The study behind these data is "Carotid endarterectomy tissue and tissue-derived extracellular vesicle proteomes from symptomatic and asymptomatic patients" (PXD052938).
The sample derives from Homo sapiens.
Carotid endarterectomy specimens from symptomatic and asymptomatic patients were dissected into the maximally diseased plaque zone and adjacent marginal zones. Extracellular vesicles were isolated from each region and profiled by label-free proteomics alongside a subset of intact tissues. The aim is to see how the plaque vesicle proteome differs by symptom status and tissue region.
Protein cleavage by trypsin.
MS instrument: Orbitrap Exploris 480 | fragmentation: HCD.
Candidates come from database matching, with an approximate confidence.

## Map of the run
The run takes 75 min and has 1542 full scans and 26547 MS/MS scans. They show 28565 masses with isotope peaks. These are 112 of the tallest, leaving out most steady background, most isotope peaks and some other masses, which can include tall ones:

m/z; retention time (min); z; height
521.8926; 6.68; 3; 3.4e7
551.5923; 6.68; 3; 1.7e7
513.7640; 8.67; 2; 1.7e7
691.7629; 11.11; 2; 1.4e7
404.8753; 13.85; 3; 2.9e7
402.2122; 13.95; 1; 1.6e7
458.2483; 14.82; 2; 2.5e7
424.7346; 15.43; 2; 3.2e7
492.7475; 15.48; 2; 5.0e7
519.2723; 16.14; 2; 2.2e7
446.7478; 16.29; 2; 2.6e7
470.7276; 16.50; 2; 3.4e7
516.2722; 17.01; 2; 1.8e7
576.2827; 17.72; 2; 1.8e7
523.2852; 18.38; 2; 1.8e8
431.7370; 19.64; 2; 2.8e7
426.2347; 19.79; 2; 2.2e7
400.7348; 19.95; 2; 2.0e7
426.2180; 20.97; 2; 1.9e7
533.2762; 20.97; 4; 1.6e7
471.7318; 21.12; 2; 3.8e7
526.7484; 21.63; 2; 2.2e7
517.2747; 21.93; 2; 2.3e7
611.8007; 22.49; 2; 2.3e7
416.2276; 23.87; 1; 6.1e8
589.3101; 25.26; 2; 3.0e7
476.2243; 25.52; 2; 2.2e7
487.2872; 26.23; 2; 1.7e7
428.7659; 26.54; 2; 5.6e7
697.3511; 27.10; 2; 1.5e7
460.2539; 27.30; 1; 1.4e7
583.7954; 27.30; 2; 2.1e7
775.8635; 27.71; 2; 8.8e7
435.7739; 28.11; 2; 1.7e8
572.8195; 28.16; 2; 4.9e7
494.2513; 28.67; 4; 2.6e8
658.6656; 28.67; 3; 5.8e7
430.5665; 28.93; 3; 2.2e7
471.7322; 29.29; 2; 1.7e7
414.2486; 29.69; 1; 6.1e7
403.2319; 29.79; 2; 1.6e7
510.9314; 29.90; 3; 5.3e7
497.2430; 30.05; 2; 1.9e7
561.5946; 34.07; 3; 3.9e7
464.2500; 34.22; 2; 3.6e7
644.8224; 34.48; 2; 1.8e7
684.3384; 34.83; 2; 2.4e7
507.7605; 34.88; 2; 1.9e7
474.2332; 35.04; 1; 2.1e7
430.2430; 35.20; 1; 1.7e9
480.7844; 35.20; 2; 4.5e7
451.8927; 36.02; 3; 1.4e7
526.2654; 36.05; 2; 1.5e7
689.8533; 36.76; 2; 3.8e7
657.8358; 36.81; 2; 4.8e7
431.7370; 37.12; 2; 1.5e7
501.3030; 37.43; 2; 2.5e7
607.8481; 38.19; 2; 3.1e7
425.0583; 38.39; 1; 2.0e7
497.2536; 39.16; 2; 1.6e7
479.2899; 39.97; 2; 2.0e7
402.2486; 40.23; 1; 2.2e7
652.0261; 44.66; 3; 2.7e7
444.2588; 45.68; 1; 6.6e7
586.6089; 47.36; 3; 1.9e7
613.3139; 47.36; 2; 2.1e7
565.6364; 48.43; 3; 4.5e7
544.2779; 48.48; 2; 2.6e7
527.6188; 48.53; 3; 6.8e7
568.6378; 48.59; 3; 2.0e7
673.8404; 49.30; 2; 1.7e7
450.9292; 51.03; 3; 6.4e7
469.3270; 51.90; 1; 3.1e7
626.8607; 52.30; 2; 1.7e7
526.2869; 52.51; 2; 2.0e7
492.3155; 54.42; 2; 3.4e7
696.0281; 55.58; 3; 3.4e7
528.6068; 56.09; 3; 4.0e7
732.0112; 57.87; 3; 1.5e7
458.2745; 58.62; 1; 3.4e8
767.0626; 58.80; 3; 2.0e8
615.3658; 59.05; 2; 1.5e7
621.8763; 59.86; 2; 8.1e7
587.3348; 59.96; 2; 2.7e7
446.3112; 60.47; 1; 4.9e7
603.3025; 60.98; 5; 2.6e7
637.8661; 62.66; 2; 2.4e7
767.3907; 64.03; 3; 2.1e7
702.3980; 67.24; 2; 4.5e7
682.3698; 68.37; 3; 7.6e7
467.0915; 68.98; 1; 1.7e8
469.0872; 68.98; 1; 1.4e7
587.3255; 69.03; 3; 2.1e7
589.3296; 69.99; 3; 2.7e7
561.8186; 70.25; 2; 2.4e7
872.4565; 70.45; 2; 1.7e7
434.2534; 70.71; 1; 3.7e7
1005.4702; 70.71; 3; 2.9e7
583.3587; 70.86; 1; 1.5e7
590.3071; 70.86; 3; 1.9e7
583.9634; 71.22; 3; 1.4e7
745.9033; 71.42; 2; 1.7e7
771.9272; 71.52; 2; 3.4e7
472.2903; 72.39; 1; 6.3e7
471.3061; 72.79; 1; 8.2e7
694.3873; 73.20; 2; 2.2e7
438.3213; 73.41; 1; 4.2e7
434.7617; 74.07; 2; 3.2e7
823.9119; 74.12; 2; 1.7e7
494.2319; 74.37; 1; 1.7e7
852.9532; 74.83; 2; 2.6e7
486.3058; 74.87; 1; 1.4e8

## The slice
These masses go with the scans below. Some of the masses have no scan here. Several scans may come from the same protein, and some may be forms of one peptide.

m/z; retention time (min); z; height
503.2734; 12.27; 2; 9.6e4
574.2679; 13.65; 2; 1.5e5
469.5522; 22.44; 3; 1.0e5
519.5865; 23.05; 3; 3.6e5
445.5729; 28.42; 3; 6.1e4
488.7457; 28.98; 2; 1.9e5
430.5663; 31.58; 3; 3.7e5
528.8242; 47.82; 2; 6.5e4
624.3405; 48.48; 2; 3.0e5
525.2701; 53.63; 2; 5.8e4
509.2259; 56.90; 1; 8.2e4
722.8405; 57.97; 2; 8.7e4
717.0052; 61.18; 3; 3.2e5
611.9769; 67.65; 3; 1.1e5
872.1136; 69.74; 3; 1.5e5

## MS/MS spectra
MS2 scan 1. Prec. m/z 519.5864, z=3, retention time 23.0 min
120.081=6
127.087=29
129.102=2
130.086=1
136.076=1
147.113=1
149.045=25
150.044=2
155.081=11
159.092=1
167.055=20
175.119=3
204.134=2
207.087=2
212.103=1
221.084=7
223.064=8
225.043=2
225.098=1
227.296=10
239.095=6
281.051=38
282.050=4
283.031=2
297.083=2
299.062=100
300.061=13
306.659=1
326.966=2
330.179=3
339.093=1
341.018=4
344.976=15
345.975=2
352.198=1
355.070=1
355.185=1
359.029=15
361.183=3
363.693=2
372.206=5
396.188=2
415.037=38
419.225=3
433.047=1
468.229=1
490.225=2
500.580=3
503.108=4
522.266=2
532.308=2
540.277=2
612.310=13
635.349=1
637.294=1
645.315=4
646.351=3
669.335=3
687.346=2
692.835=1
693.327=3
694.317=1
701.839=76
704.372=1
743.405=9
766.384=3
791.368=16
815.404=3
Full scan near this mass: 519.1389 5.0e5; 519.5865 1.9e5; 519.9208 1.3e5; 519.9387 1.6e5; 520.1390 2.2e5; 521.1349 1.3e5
Fragment matches:
y1 +R	175.119
y3 +GE	361.183
y4 +E	490.225
y5 +F	637.294
y6 +G	694.317
y7 +P	791.368
y7++	396.188
y12++	645.315
y13++ +P(ox)	701.839
y13+++	468.229
y14+++ +P	500.580
b2 +GP	155.081
b8	766.384
y13-H2O++	692.835
y13-NH3++	693.327
a2	127.087
P(ox)GLRGD internal	612.310
imm(F)	120.081
Shortlist:
1) GPP(ox)GLRGDPGFEGER (confidence 90%)

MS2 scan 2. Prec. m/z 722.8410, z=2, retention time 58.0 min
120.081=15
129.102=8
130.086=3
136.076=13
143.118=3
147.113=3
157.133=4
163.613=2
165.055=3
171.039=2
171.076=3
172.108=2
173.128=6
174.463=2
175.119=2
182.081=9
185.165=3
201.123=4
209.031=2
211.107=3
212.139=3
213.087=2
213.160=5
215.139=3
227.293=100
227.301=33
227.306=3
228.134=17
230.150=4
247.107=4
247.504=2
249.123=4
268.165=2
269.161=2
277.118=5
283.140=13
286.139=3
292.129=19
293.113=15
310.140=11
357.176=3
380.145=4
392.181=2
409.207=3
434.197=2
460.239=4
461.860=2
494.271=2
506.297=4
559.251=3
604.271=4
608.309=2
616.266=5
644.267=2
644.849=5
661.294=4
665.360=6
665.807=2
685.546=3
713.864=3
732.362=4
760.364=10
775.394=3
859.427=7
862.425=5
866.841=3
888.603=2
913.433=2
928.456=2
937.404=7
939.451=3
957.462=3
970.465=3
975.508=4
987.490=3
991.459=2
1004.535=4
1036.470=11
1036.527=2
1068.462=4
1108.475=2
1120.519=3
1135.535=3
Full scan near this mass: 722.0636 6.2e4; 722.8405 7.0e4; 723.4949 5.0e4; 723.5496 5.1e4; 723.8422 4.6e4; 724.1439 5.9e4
Fragment matches:
y1 +Y	182.081
y2 +Q	310.140
y3 +V	409.207
b2 +FE	277.118
b5 +PGQ	559.251
b9	937.404
b10 +V	1036.470
b11 +V	1135.535
y2-H2O	292.129
y2-NH3	293.113
y3-NH3	392.181
a2	249.123
imm(F)	120.081
imm(Y)	136.076
Shortlist:
1) FEPGQSYAGVVQY (confidence 99%)

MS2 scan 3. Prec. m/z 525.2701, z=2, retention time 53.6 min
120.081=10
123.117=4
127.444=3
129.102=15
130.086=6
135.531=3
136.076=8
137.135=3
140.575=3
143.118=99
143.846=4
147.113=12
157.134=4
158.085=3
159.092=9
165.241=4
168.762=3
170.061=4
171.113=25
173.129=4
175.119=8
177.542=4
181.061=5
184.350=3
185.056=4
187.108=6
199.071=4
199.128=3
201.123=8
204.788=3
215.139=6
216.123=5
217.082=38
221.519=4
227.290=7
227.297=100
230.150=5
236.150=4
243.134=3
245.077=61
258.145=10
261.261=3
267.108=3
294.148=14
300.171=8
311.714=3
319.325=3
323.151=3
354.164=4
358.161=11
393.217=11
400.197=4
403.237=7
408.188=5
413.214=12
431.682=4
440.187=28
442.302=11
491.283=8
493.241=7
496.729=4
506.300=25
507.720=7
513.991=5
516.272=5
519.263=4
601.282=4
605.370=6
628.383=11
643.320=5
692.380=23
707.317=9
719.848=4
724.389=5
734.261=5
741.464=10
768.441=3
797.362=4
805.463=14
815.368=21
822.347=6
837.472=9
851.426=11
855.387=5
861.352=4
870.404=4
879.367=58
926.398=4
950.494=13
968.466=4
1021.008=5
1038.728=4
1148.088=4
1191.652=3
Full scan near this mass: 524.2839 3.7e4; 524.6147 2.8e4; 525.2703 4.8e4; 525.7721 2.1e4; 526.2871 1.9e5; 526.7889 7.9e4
Fragment matches:
y1 +K	147.113
y2 +M(ox)	294.148
y3 +V	393.217
y4 +L	506.300
y5 +W	692.380
y6 +L	805.463
y6++	403.237
b2 +DE	245.077
b3 +L	358.161
y1-H2O	129.102
y1-NH3	130.086
y2-CH4SO	230.150
y4-CH4SO	442.302
y5-CH4SO	628.383
y6-CH4SO	741.464
a2	217.082
imm(W)	159.092
Shortlist:
1) DELWLVM(ox)K (confidence 99%)

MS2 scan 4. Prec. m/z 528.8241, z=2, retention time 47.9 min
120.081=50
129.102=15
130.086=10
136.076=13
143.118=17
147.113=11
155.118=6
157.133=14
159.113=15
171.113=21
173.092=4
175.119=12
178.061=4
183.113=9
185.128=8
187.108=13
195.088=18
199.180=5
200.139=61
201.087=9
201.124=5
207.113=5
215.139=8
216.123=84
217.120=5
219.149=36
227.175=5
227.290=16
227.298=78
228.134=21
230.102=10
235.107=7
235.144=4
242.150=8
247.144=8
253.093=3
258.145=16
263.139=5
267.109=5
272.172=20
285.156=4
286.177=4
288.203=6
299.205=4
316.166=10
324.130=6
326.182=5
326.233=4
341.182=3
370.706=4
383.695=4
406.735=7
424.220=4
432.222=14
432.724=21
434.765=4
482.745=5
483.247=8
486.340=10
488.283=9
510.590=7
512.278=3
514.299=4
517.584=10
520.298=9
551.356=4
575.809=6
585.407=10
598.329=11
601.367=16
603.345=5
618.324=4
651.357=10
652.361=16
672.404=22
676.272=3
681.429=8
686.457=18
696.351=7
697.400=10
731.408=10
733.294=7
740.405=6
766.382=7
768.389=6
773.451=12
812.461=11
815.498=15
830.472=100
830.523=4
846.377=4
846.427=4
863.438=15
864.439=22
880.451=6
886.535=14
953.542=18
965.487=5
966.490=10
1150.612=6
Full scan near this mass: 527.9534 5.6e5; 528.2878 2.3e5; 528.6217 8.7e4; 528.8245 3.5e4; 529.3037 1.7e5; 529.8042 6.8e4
Fragment matches:
y1 +R	175.119
y4 +LVV	486.340
y5 +V	585.407
y6 +T	686.457
y7 +E	815.498
y8 +A	886.535
b2 +GL	171.113
b3 +A	242.150
y8-H2O++	434.765
a2	143.118
Shortlist:
1) GLAETVLVVR (confidence 85%)

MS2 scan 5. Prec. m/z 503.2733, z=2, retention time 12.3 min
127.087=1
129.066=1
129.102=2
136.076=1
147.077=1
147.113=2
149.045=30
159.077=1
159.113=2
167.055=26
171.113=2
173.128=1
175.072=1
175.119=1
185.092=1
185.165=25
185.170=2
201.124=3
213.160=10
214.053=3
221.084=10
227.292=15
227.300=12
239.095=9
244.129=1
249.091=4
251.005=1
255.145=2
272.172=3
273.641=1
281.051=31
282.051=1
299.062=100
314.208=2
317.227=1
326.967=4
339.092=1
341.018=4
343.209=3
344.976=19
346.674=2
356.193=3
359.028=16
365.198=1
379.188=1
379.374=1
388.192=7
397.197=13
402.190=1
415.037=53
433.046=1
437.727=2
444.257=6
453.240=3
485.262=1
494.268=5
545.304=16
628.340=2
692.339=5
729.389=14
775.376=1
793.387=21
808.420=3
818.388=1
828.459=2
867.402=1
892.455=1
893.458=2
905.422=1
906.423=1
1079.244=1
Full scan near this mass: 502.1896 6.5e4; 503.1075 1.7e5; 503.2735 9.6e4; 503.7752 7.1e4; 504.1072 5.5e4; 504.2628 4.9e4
Fragment matches:
y1 +R	175.119
y2 +P	272.172
y3 +A	343.209
y4 +T	444.257
y5 +T	545.304
y6 +M(ox)	692.339
y6++	346.674
y7 +T	793.387
y7++	397.197
y8 +V	892.455
b2 +LV	213.160
b3 +T	314.208
y2-NH3	255.145
y6-CH4SO	628.340
y7-CH4SO	729.389
y7-H2O	775.376
y7-CH4SO++	365.198
y7-H2O++	388.192
y8-CH4SO	828.459
y8-H2O++	437.727
a2	185.165
precursor-H2O++	494.268
Shortlist:
1) LVTM(ox)TTAPR (confidence 99%)

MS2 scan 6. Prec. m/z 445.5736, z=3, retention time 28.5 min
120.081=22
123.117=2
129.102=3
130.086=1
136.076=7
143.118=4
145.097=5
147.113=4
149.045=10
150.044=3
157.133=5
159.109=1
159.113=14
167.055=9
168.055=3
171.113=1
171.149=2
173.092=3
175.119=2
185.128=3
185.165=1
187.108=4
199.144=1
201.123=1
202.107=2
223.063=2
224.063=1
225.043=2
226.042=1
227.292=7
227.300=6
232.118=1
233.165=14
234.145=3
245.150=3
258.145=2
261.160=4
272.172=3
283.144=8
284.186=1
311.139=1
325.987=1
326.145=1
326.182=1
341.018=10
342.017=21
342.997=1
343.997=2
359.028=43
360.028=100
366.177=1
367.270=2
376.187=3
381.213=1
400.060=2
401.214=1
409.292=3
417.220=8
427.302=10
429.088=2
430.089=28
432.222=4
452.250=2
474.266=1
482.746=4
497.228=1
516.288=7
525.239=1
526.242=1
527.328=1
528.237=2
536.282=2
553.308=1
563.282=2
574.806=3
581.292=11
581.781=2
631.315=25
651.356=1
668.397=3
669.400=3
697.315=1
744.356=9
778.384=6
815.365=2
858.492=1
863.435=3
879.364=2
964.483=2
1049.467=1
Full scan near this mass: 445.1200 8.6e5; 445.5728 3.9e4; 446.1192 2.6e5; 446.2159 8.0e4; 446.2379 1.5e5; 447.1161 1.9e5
Fragment matches:
y1 +R	175.119
y2 +P	272.172
y3 +E	401.214
y5 +HL	651.356
y5++	326.182
y7 +PD	863.435
y7++	432.222
y8 +T	964.483
y8++	482.746
y10++ +AI	574.806
b2 +SV	187.108
b3 +A	258.145
a2	159.113
Shortlist:
1) SVAITPDHLEPR (confidence 90%)

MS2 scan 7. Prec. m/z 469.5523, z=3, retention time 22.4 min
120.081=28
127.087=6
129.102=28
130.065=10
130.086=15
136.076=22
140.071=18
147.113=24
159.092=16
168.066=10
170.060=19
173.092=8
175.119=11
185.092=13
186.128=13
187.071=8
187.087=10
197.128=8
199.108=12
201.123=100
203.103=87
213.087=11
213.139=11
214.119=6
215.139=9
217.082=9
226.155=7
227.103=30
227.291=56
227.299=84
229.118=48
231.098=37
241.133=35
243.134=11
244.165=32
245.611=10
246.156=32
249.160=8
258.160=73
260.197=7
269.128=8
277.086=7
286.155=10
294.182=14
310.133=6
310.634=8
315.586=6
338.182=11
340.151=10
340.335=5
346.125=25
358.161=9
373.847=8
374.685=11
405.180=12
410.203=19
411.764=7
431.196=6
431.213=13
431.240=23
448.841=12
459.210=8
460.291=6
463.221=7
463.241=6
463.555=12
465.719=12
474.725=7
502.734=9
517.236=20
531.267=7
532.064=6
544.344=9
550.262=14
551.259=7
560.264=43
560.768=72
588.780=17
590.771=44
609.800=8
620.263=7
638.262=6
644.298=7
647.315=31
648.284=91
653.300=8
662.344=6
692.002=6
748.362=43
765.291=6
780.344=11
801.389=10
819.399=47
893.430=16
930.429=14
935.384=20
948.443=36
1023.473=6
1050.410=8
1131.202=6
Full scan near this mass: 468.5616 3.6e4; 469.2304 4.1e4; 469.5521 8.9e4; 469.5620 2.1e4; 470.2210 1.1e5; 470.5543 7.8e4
Fragment matches:
y1 +K	147.113
y2 +F	294.182
y3 +H	431.240
y5 +SE	647.315
y6 +T	748.362
y6++	374.685
y7 +A	819.399
y7++	410.203
y8 +E	948.443
y8++	474.725
y9++ +L	531.267
y10++ +D	588.780
y11++ +E	653.300
b2 +TE	231.098
b3 +D	346.125
b4 +L	459.210
y1-H2O	129.102
y1-NH3	130.086
y7-H2O	801.389
y8-H2O	930.429
y8-H2O++	465.719
y11-H2O++	644.298
b2-H2O	213.087
a2	203.103
a4	431.213
EDL-H2O internal	340.151
EDL internal	358.161
imm(F)	120.081
Shortlist:
1) TEDLEATSEHFK (confidence 99%)

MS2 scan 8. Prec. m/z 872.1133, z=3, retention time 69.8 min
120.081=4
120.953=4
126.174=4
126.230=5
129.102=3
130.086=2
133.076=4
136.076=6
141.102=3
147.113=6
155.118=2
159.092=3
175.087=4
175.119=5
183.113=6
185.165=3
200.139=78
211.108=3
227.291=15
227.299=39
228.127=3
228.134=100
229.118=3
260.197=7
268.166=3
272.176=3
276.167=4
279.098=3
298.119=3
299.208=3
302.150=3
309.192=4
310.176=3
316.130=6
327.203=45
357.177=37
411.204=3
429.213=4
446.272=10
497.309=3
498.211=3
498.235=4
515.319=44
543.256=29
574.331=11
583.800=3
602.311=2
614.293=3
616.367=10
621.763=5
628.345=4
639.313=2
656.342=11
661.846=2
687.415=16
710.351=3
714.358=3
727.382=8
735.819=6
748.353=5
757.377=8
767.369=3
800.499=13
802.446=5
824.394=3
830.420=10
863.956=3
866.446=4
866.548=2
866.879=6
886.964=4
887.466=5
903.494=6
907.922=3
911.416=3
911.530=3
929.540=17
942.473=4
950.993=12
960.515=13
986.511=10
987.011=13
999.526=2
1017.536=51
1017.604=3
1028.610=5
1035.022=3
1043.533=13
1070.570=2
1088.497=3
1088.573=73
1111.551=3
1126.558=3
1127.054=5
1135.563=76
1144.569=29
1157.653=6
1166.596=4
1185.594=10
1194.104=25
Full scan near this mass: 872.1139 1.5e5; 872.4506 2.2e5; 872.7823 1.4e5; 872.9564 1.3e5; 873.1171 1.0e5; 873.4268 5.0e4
Fragment matches:
y1 +R	175.119
y2 +T	276.167
y4 +GL	446.272
y5 +Q	574.331
y6 +I	687.415
y7 +I	800.499
y8 +E	929.540
y9 +V	1028.610
y10 +E	1157.653
y14++	830.420
y15++ +L	886.964
y17++ +GA	950.993
y18++ +A	986.511
y19++ +N	1043.533
y20++ +W(ox)	1144.569
y21++ +V	1194.104
b2 +NL	228.134
b3 +V	327.203
b6 +W(ox)NA	714.358
b16++	907.922
y8-H2O	911.530
y17-NH3++	942.473
y19-NH3++	1035.022
y20-H2O++	1135.563
y21-NH3++	1185.594
b2-NH3	211.108
b3-H2O	309.192
b3-NH3	310.176
a2	200.139
a3	299.208
precursor-NH3+++	866.446
EV internal	229.118
VW(ox) internal	302.150
imm(Y)	136.076
imm(W)	159.092
y15++ isotope	887.466
y18++ isotope	987.011
Shortlist:
1) NLVW(ox)NAGALHYSDEVEIIQGLTR (confidence 90%)

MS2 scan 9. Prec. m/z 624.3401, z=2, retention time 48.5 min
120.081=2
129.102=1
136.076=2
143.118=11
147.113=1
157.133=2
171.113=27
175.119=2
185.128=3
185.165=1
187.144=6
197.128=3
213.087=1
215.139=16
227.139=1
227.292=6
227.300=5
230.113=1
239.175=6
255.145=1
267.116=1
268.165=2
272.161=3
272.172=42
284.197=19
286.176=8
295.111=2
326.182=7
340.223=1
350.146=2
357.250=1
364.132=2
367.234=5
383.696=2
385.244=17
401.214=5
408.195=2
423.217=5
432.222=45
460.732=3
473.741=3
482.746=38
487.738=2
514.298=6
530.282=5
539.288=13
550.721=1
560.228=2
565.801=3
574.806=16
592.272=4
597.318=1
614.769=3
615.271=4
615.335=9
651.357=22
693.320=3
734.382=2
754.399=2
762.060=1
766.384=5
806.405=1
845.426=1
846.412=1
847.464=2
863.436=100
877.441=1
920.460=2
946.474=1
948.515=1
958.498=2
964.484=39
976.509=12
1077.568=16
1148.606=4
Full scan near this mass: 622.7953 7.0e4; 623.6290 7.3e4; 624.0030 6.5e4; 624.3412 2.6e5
Against scan 6, this peptide measures about 87.03 Da lighter. Shared peaks include that scan's y3, y5, y5++, y7, y7++, y8, y8++ and y10++. Shifted by that mass: that scan's b3 to 171.113 (b2 here).
Fragment matches:
y1 +R	175.119
y2 +P	272.172
y3 +E	401.214
y4 +L	514.298
y5 +H	651.357
y5++	326.182
y6 +D	766.384
y6++	383.696
y7 +P	863.436
y7++	432.222
y8 +T	964.484
y8++	482.746
y9 +I	1077.568
y9++	539.288
y10 +A	1148.606
y10++	574.806
b2 +VA	171.113
b3 +I	284.197
b4 +T	385.244
b6 +PD	597.318
b7 +H	734.382
b8 +L	847.464
b9 +E	976.509
y2-NH3	255.145
y7-H2O	845.426
y7-NH3	846.412
y7-H2O++	423.217
y8-H2O	946.474
y8-H2O++	473.741
y9-H2O++	530.282
y10-H2O++	565.801
b4-H2O	367.234
b9-H2O	958.498
a2	143.118
a4	357.250
a9	948.515
precursor-H2O++	615.335
AI-CO internal	157.133
AI internal	185.128
IT-CO internal	187.144
IT-H2O internal	197.128
PD internal	213.087
IT internal	215.139
AIT-H2O internal	268.165
AIT internal	286.176
PDH internal	350.146
PDHLE internal	592.272
Shortlist:
1) VAITPDHLEPR (confidence 99%)

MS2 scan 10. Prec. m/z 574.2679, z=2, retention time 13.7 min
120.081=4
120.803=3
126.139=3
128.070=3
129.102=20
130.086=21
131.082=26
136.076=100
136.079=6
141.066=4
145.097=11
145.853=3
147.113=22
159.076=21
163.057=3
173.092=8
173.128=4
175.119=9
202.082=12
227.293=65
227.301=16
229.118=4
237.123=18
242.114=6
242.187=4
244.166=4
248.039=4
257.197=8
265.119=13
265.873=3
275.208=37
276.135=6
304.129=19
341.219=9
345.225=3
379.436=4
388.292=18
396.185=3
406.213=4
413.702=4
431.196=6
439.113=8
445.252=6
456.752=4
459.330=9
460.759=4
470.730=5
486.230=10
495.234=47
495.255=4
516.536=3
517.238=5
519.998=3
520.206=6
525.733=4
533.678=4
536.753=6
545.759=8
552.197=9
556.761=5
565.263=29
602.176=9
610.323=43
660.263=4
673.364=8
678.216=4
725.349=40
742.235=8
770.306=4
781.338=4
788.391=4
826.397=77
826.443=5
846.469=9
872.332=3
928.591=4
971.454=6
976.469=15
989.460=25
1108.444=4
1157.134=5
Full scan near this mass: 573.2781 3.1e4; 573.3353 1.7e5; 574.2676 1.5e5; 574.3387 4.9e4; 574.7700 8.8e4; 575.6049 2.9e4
Fragment matches:
y1 +K	147.113
y2 +K	275.208
y3 +I	388.292
y4 +A	459.330
y5 +C(triox)	610.323
y6 +D	725.349
y7 +T	826.397
y7++	413.702
y8 +Y	989.460
y8++	495.234
y9++ +T	545.759
b2 +GT	159.076
y1-H2O	129.102
y1-NH3	130.086
y2-H2O	257.197
y8-H2O	971.454
y8-H2O++	486.230
y9-H2O++	536.753
b2-H2O	141.066
b3-H2O	304.129
b5-H2O	520.206
b7-H2O	742.235
a2	131.082
precursor-H2O++	565.263
TY-CO internal	237.123
IK internal	242.187
TY internal	265.119
TDC(triox)A internal	439.113
imm(Y)	136.076
Shortlist:
1) GTYTDC(triox)AIKK (confidence 90%)

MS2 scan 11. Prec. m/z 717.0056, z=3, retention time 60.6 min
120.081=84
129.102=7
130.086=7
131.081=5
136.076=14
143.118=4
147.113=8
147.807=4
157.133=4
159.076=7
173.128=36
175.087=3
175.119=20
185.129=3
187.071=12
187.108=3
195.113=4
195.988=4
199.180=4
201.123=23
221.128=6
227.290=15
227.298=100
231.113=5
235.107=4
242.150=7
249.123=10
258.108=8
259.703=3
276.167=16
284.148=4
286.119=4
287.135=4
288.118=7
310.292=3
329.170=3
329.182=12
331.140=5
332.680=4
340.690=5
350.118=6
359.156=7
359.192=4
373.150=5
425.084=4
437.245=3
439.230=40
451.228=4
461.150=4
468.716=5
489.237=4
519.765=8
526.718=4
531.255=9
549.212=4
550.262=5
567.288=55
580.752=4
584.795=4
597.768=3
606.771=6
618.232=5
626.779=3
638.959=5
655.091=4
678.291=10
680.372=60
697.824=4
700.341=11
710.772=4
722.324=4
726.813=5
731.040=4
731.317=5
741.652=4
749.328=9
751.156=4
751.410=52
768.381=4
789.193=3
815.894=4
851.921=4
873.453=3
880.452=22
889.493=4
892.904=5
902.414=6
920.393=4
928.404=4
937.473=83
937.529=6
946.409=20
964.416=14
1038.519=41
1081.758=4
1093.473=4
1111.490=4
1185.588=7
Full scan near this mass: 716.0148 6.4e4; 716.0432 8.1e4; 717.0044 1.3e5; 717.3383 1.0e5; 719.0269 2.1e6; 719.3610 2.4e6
Fragment matches:
y1 +R	175.119
y2 +T	276.167
y3 +Y	439.230
y4 +Q	567.288
y4++	284.148
y5 +L	680.372
y5++	340.690
y6 +A	751.410
y7 +E	880.452
y8 +G	937.473
y9 +T	1038.519
y9++	519.765
y10 +F	1185.588
b2 +SL	201.123
b3 +Q	329.182
b4 +W(ox)	531.255
b5 +M(ox)	678.291
b6 +A	749.328
b9 +GGT	964.416
b10 +F	1111.490
y4-NH3	550.262
b6-H2O	731.317
b9-H2O	946.409
b10-H2O	1093.473
a2	173.128
GT-CO internal	131.081
AL-CO internal	157.133
GT internal	159.076
AL internal	185.129
GE internal	187.071
TF-CO internal	221.128
TF-H2O internal	231.113
LQ internal	242.150
TF internal	249.123
GEA internal	258.108
AGGT internal	287.135
TGE internal	288.118
QW(ox) internal	331.140
W(ox)M(ox) internal	350.118
TGEA internal	359.156
QW(ox)M(ox)A internal	549.212
imm(F)	120.081
imm(Y)	136.076
Shortlist:
1) SLQW(ox)M(ox)AGGTFTGEALQYTR (confidence 90%)

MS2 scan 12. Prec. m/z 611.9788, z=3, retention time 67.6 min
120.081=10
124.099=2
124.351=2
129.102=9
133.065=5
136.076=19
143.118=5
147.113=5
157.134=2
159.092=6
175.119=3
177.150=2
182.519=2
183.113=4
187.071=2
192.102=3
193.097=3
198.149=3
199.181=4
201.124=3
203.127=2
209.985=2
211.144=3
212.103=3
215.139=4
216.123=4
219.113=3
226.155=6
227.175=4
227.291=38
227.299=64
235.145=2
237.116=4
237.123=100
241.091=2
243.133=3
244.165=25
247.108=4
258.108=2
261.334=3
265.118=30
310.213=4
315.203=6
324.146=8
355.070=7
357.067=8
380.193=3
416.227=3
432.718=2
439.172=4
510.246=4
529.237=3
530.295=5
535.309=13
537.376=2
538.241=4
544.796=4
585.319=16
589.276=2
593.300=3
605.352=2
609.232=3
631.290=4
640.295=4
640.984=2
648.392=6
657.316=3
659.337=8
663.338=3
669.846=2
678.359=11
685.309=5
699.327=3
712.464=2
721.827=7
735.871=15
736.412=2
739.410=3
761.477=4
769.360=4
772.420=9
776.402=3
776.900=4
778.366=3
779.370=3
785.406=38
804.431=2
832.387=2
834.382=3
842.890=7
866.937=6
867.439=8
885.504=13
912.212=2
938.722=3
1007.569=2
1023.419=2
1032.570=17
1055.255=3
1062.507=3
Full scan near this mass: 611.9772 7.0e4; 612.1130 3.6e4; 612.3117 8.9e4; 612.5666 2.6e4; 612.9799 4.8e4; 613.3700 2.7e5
Fragment matches:
y1 +K	147.113
y2 +P	244.165
y3 +A	315.203
y5 +SQ	530.295
y6 +E	659.337
y7 +L	772.420
y8 +L	885.504
y9 +F	1032.570
y10++ +H	585.319
y11++ +W	678.359
y12++ +D	735.871
y13++ +V	785.406
y14++ +Y	866.937
b2 +TY	265.118
b8	1062.507
y1-H2O	129.102
y2-H2O	226.155
y11-NH3++	669.846
y13-H2O++	776.402
y13-NH3++	776.900
b2-H2O	247.108
a2	237.123
LL-CO internal	199.181
LE-CO internal	215.139
LL internal	227.175
LE internal	243.133
WH internal	324.146
DWH internal	439.172
VDWH internal	538.241
imm(F)	120.081
imm(Y)	136.076
imm(W)	159.092
y14++ isotope	867.439
Shortlist:
1) TYVDWHFLLESQAPK (confidence 99%)

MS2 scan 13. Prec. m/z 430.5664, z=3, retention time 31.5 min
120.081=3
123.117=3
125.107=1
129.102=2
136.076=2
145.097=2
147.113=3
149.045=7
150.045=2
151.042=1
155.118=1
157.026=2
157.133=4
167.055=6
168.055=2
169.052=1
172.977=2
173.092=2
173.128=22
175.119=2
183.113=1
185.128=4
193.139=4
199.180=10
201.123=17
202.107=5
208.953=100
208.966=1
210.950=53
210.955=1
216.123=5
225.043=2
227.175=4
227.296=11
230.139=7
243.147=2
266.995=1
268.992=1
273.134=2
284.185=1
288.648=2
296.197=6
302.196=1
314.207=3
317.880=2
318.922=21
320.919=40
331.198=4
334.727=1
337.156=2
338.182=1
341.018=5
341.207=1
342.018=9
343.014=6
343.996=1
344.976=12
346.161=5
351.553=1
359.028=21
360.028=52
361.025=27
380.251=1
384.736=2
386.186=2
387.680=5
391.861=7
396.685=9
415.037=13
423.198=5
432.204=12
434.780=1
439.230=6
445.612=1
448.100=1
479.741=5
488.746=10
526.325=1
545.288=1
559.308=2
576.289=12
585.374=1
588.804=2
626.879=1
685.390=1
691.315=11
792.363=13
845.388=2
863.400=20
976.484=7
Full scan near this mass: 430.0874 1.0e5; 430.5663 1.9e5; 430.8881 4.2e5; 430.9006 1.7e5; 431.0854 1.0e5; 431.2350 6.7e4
Fragment matches:
y1 +R	175.119
y2 +Y	338.182
y3 +T	439.230
y4 +H	576.289
y4++	288.648
y5 +D	691.315
y5++	346.161
y6 +T	792.363
y6++	396.685
y7 +A	863.400
y7++	432.204
y8 +I	976.484
y8++	488.746
y9++ +I	545.288
y10++ +S	588.804
b2 +LS	201.123
b3 +I	314.207
y5-H2O++	337.156
y6-H2O++	387.680
y7-H2O	845.388
y7-H2O++	423.198
y8-H2O++	479.741
b2-H2O	183.113
b3-H2O	296.197
a2	173.128
imm(Y)	136.076
Shortlist:
1) LSIIATDHTYR (confidence 99%)

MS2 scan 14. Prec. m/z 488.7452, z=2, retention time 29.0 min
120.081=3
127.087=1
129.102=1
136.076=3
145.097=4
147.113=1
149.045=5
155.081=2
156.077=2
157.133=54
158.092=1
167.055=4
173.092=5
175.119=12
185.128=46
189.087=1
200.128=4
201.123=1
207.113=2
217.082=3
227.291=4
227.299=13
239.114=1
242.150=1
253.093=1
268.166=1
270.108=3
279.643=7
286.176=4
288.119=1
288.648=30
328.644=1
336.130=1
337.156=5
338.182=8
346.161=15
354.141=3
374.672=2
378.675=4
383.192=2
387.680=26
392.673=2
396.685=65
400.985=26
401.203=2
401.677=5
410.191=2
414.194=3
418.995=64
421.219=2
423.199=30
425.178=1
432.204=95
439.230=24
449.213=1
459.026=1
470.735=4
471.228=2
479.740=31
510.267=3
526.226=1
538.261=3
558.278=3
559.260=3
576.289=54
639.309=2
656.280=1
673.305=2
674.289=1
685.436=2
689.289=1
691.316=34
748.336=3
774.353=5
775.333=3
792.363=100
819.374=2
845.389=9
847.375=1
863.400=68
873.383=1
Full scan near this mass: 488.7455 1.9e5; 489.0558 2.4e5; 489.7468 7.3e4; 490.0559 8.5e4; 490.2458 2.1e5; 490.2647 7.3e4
Relative to scan 13, the neutral mass is about 313.20 Da lighter. Shared peaks include that scan's y4, y4++, y5, y5++, y6, y6++, y7 and y7++.
Fragment matches:
y1 +R	175.119
y2 +Y	338.182
y3 +T	439.230
y4 +H	576.289
y4++	288.648
y5 +D	691.316
y5++	346.161
y6 +T	792.363
y6++	396.685
y7 +A	863.400
y7++	432.204
b2 +IA	185.128
b3 +T	286.176
b4 +D	401.203
b5 +H	538.261
b6 +T	639.309
y1-NH3	158.092
y3-H2O	421.219
y4-H2O	558.278
y4-NH3	559.260
y4-H2O++	279.643
y5-H2O	673.305
y5-NH3	674.289
y5-H2O++	337.156
y6-H2O	774.353
y6-NH3	775.333
y6-H2O++	387.680
y7-H2O	845.389
y7-H2O++	423.199
b3-H2O	268.166
b4-H2O	383.192
a2	157.133
a5	510.267
precursor-H2O++	479.740
AT-CO internal	145.097
AT-H2O internal	155.081
AT internal	173.092
TD-CO internal	189.087
TD internal	217.082
HT internal	239.114
DH internal	253.093
ATD-H2O internal	270.108
ATD internal	288.119
TDH-H2O internal	336.130
TDH internal	354.141
ATDH internal	425.178
imm(Y)	136.076
Shortlist:
1) IATDHTYR (confidence 99%)

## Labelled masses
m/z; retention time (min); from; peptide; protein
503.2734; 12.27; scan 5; LVTM(ox)TTAPR; AOC3
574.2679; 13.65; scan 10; GTYTDC(triox)AIKK; COL6A1
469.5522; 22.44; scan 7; TEDLEATSEHFK; VAMP8
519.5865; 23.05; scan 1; GPP(ox)GLRGDPGFEGER; COL6A1
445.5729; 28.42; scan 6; SVAITPDHLEPR; COL6A1
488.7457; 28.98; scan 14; IATDHTYR; COL6A1
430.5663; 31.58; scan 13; LSIIATDHTYR; COL6A1
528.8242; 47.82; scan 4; GLAETVLVVR; AOC3
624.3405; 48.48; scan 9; VAITPDHLEPR; COL6A1
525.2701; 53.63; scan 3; DELWLVM(ox)K; OXSR1 (or a close relative)
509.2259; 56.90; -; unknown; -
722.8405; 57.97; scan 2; FEPGQSYAGVVQY; COL6A1
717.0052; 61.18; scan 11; SLQW(ox)M(ox)AGGTFTGEALQYTR; COL6A1
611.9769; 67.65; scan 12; TYVDWHFLLESQAPK; AOC3
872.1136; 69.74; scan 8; NLVW(ox)NAGALHYSDEVEIIQGLTR; COL6A1

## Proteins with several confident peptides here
- Scans 1, 2, 6, 8, 9, 10, 11, 13 and 14: 9 peptides of Collagen alpha-1(VI) chain (COL6A1, P12109). These scans cover residues 83-105, 126-135, 188-210, 257-271, 653-665 and 693-711 of its 1028 residues.
- Scans 4, 5 and 12: 3 peptides of Amine oxidase [copper-containing] 3 (AOC3, Q16853). These scans cover residues 208-216, 409-423 and 454-463 of its 763 residues.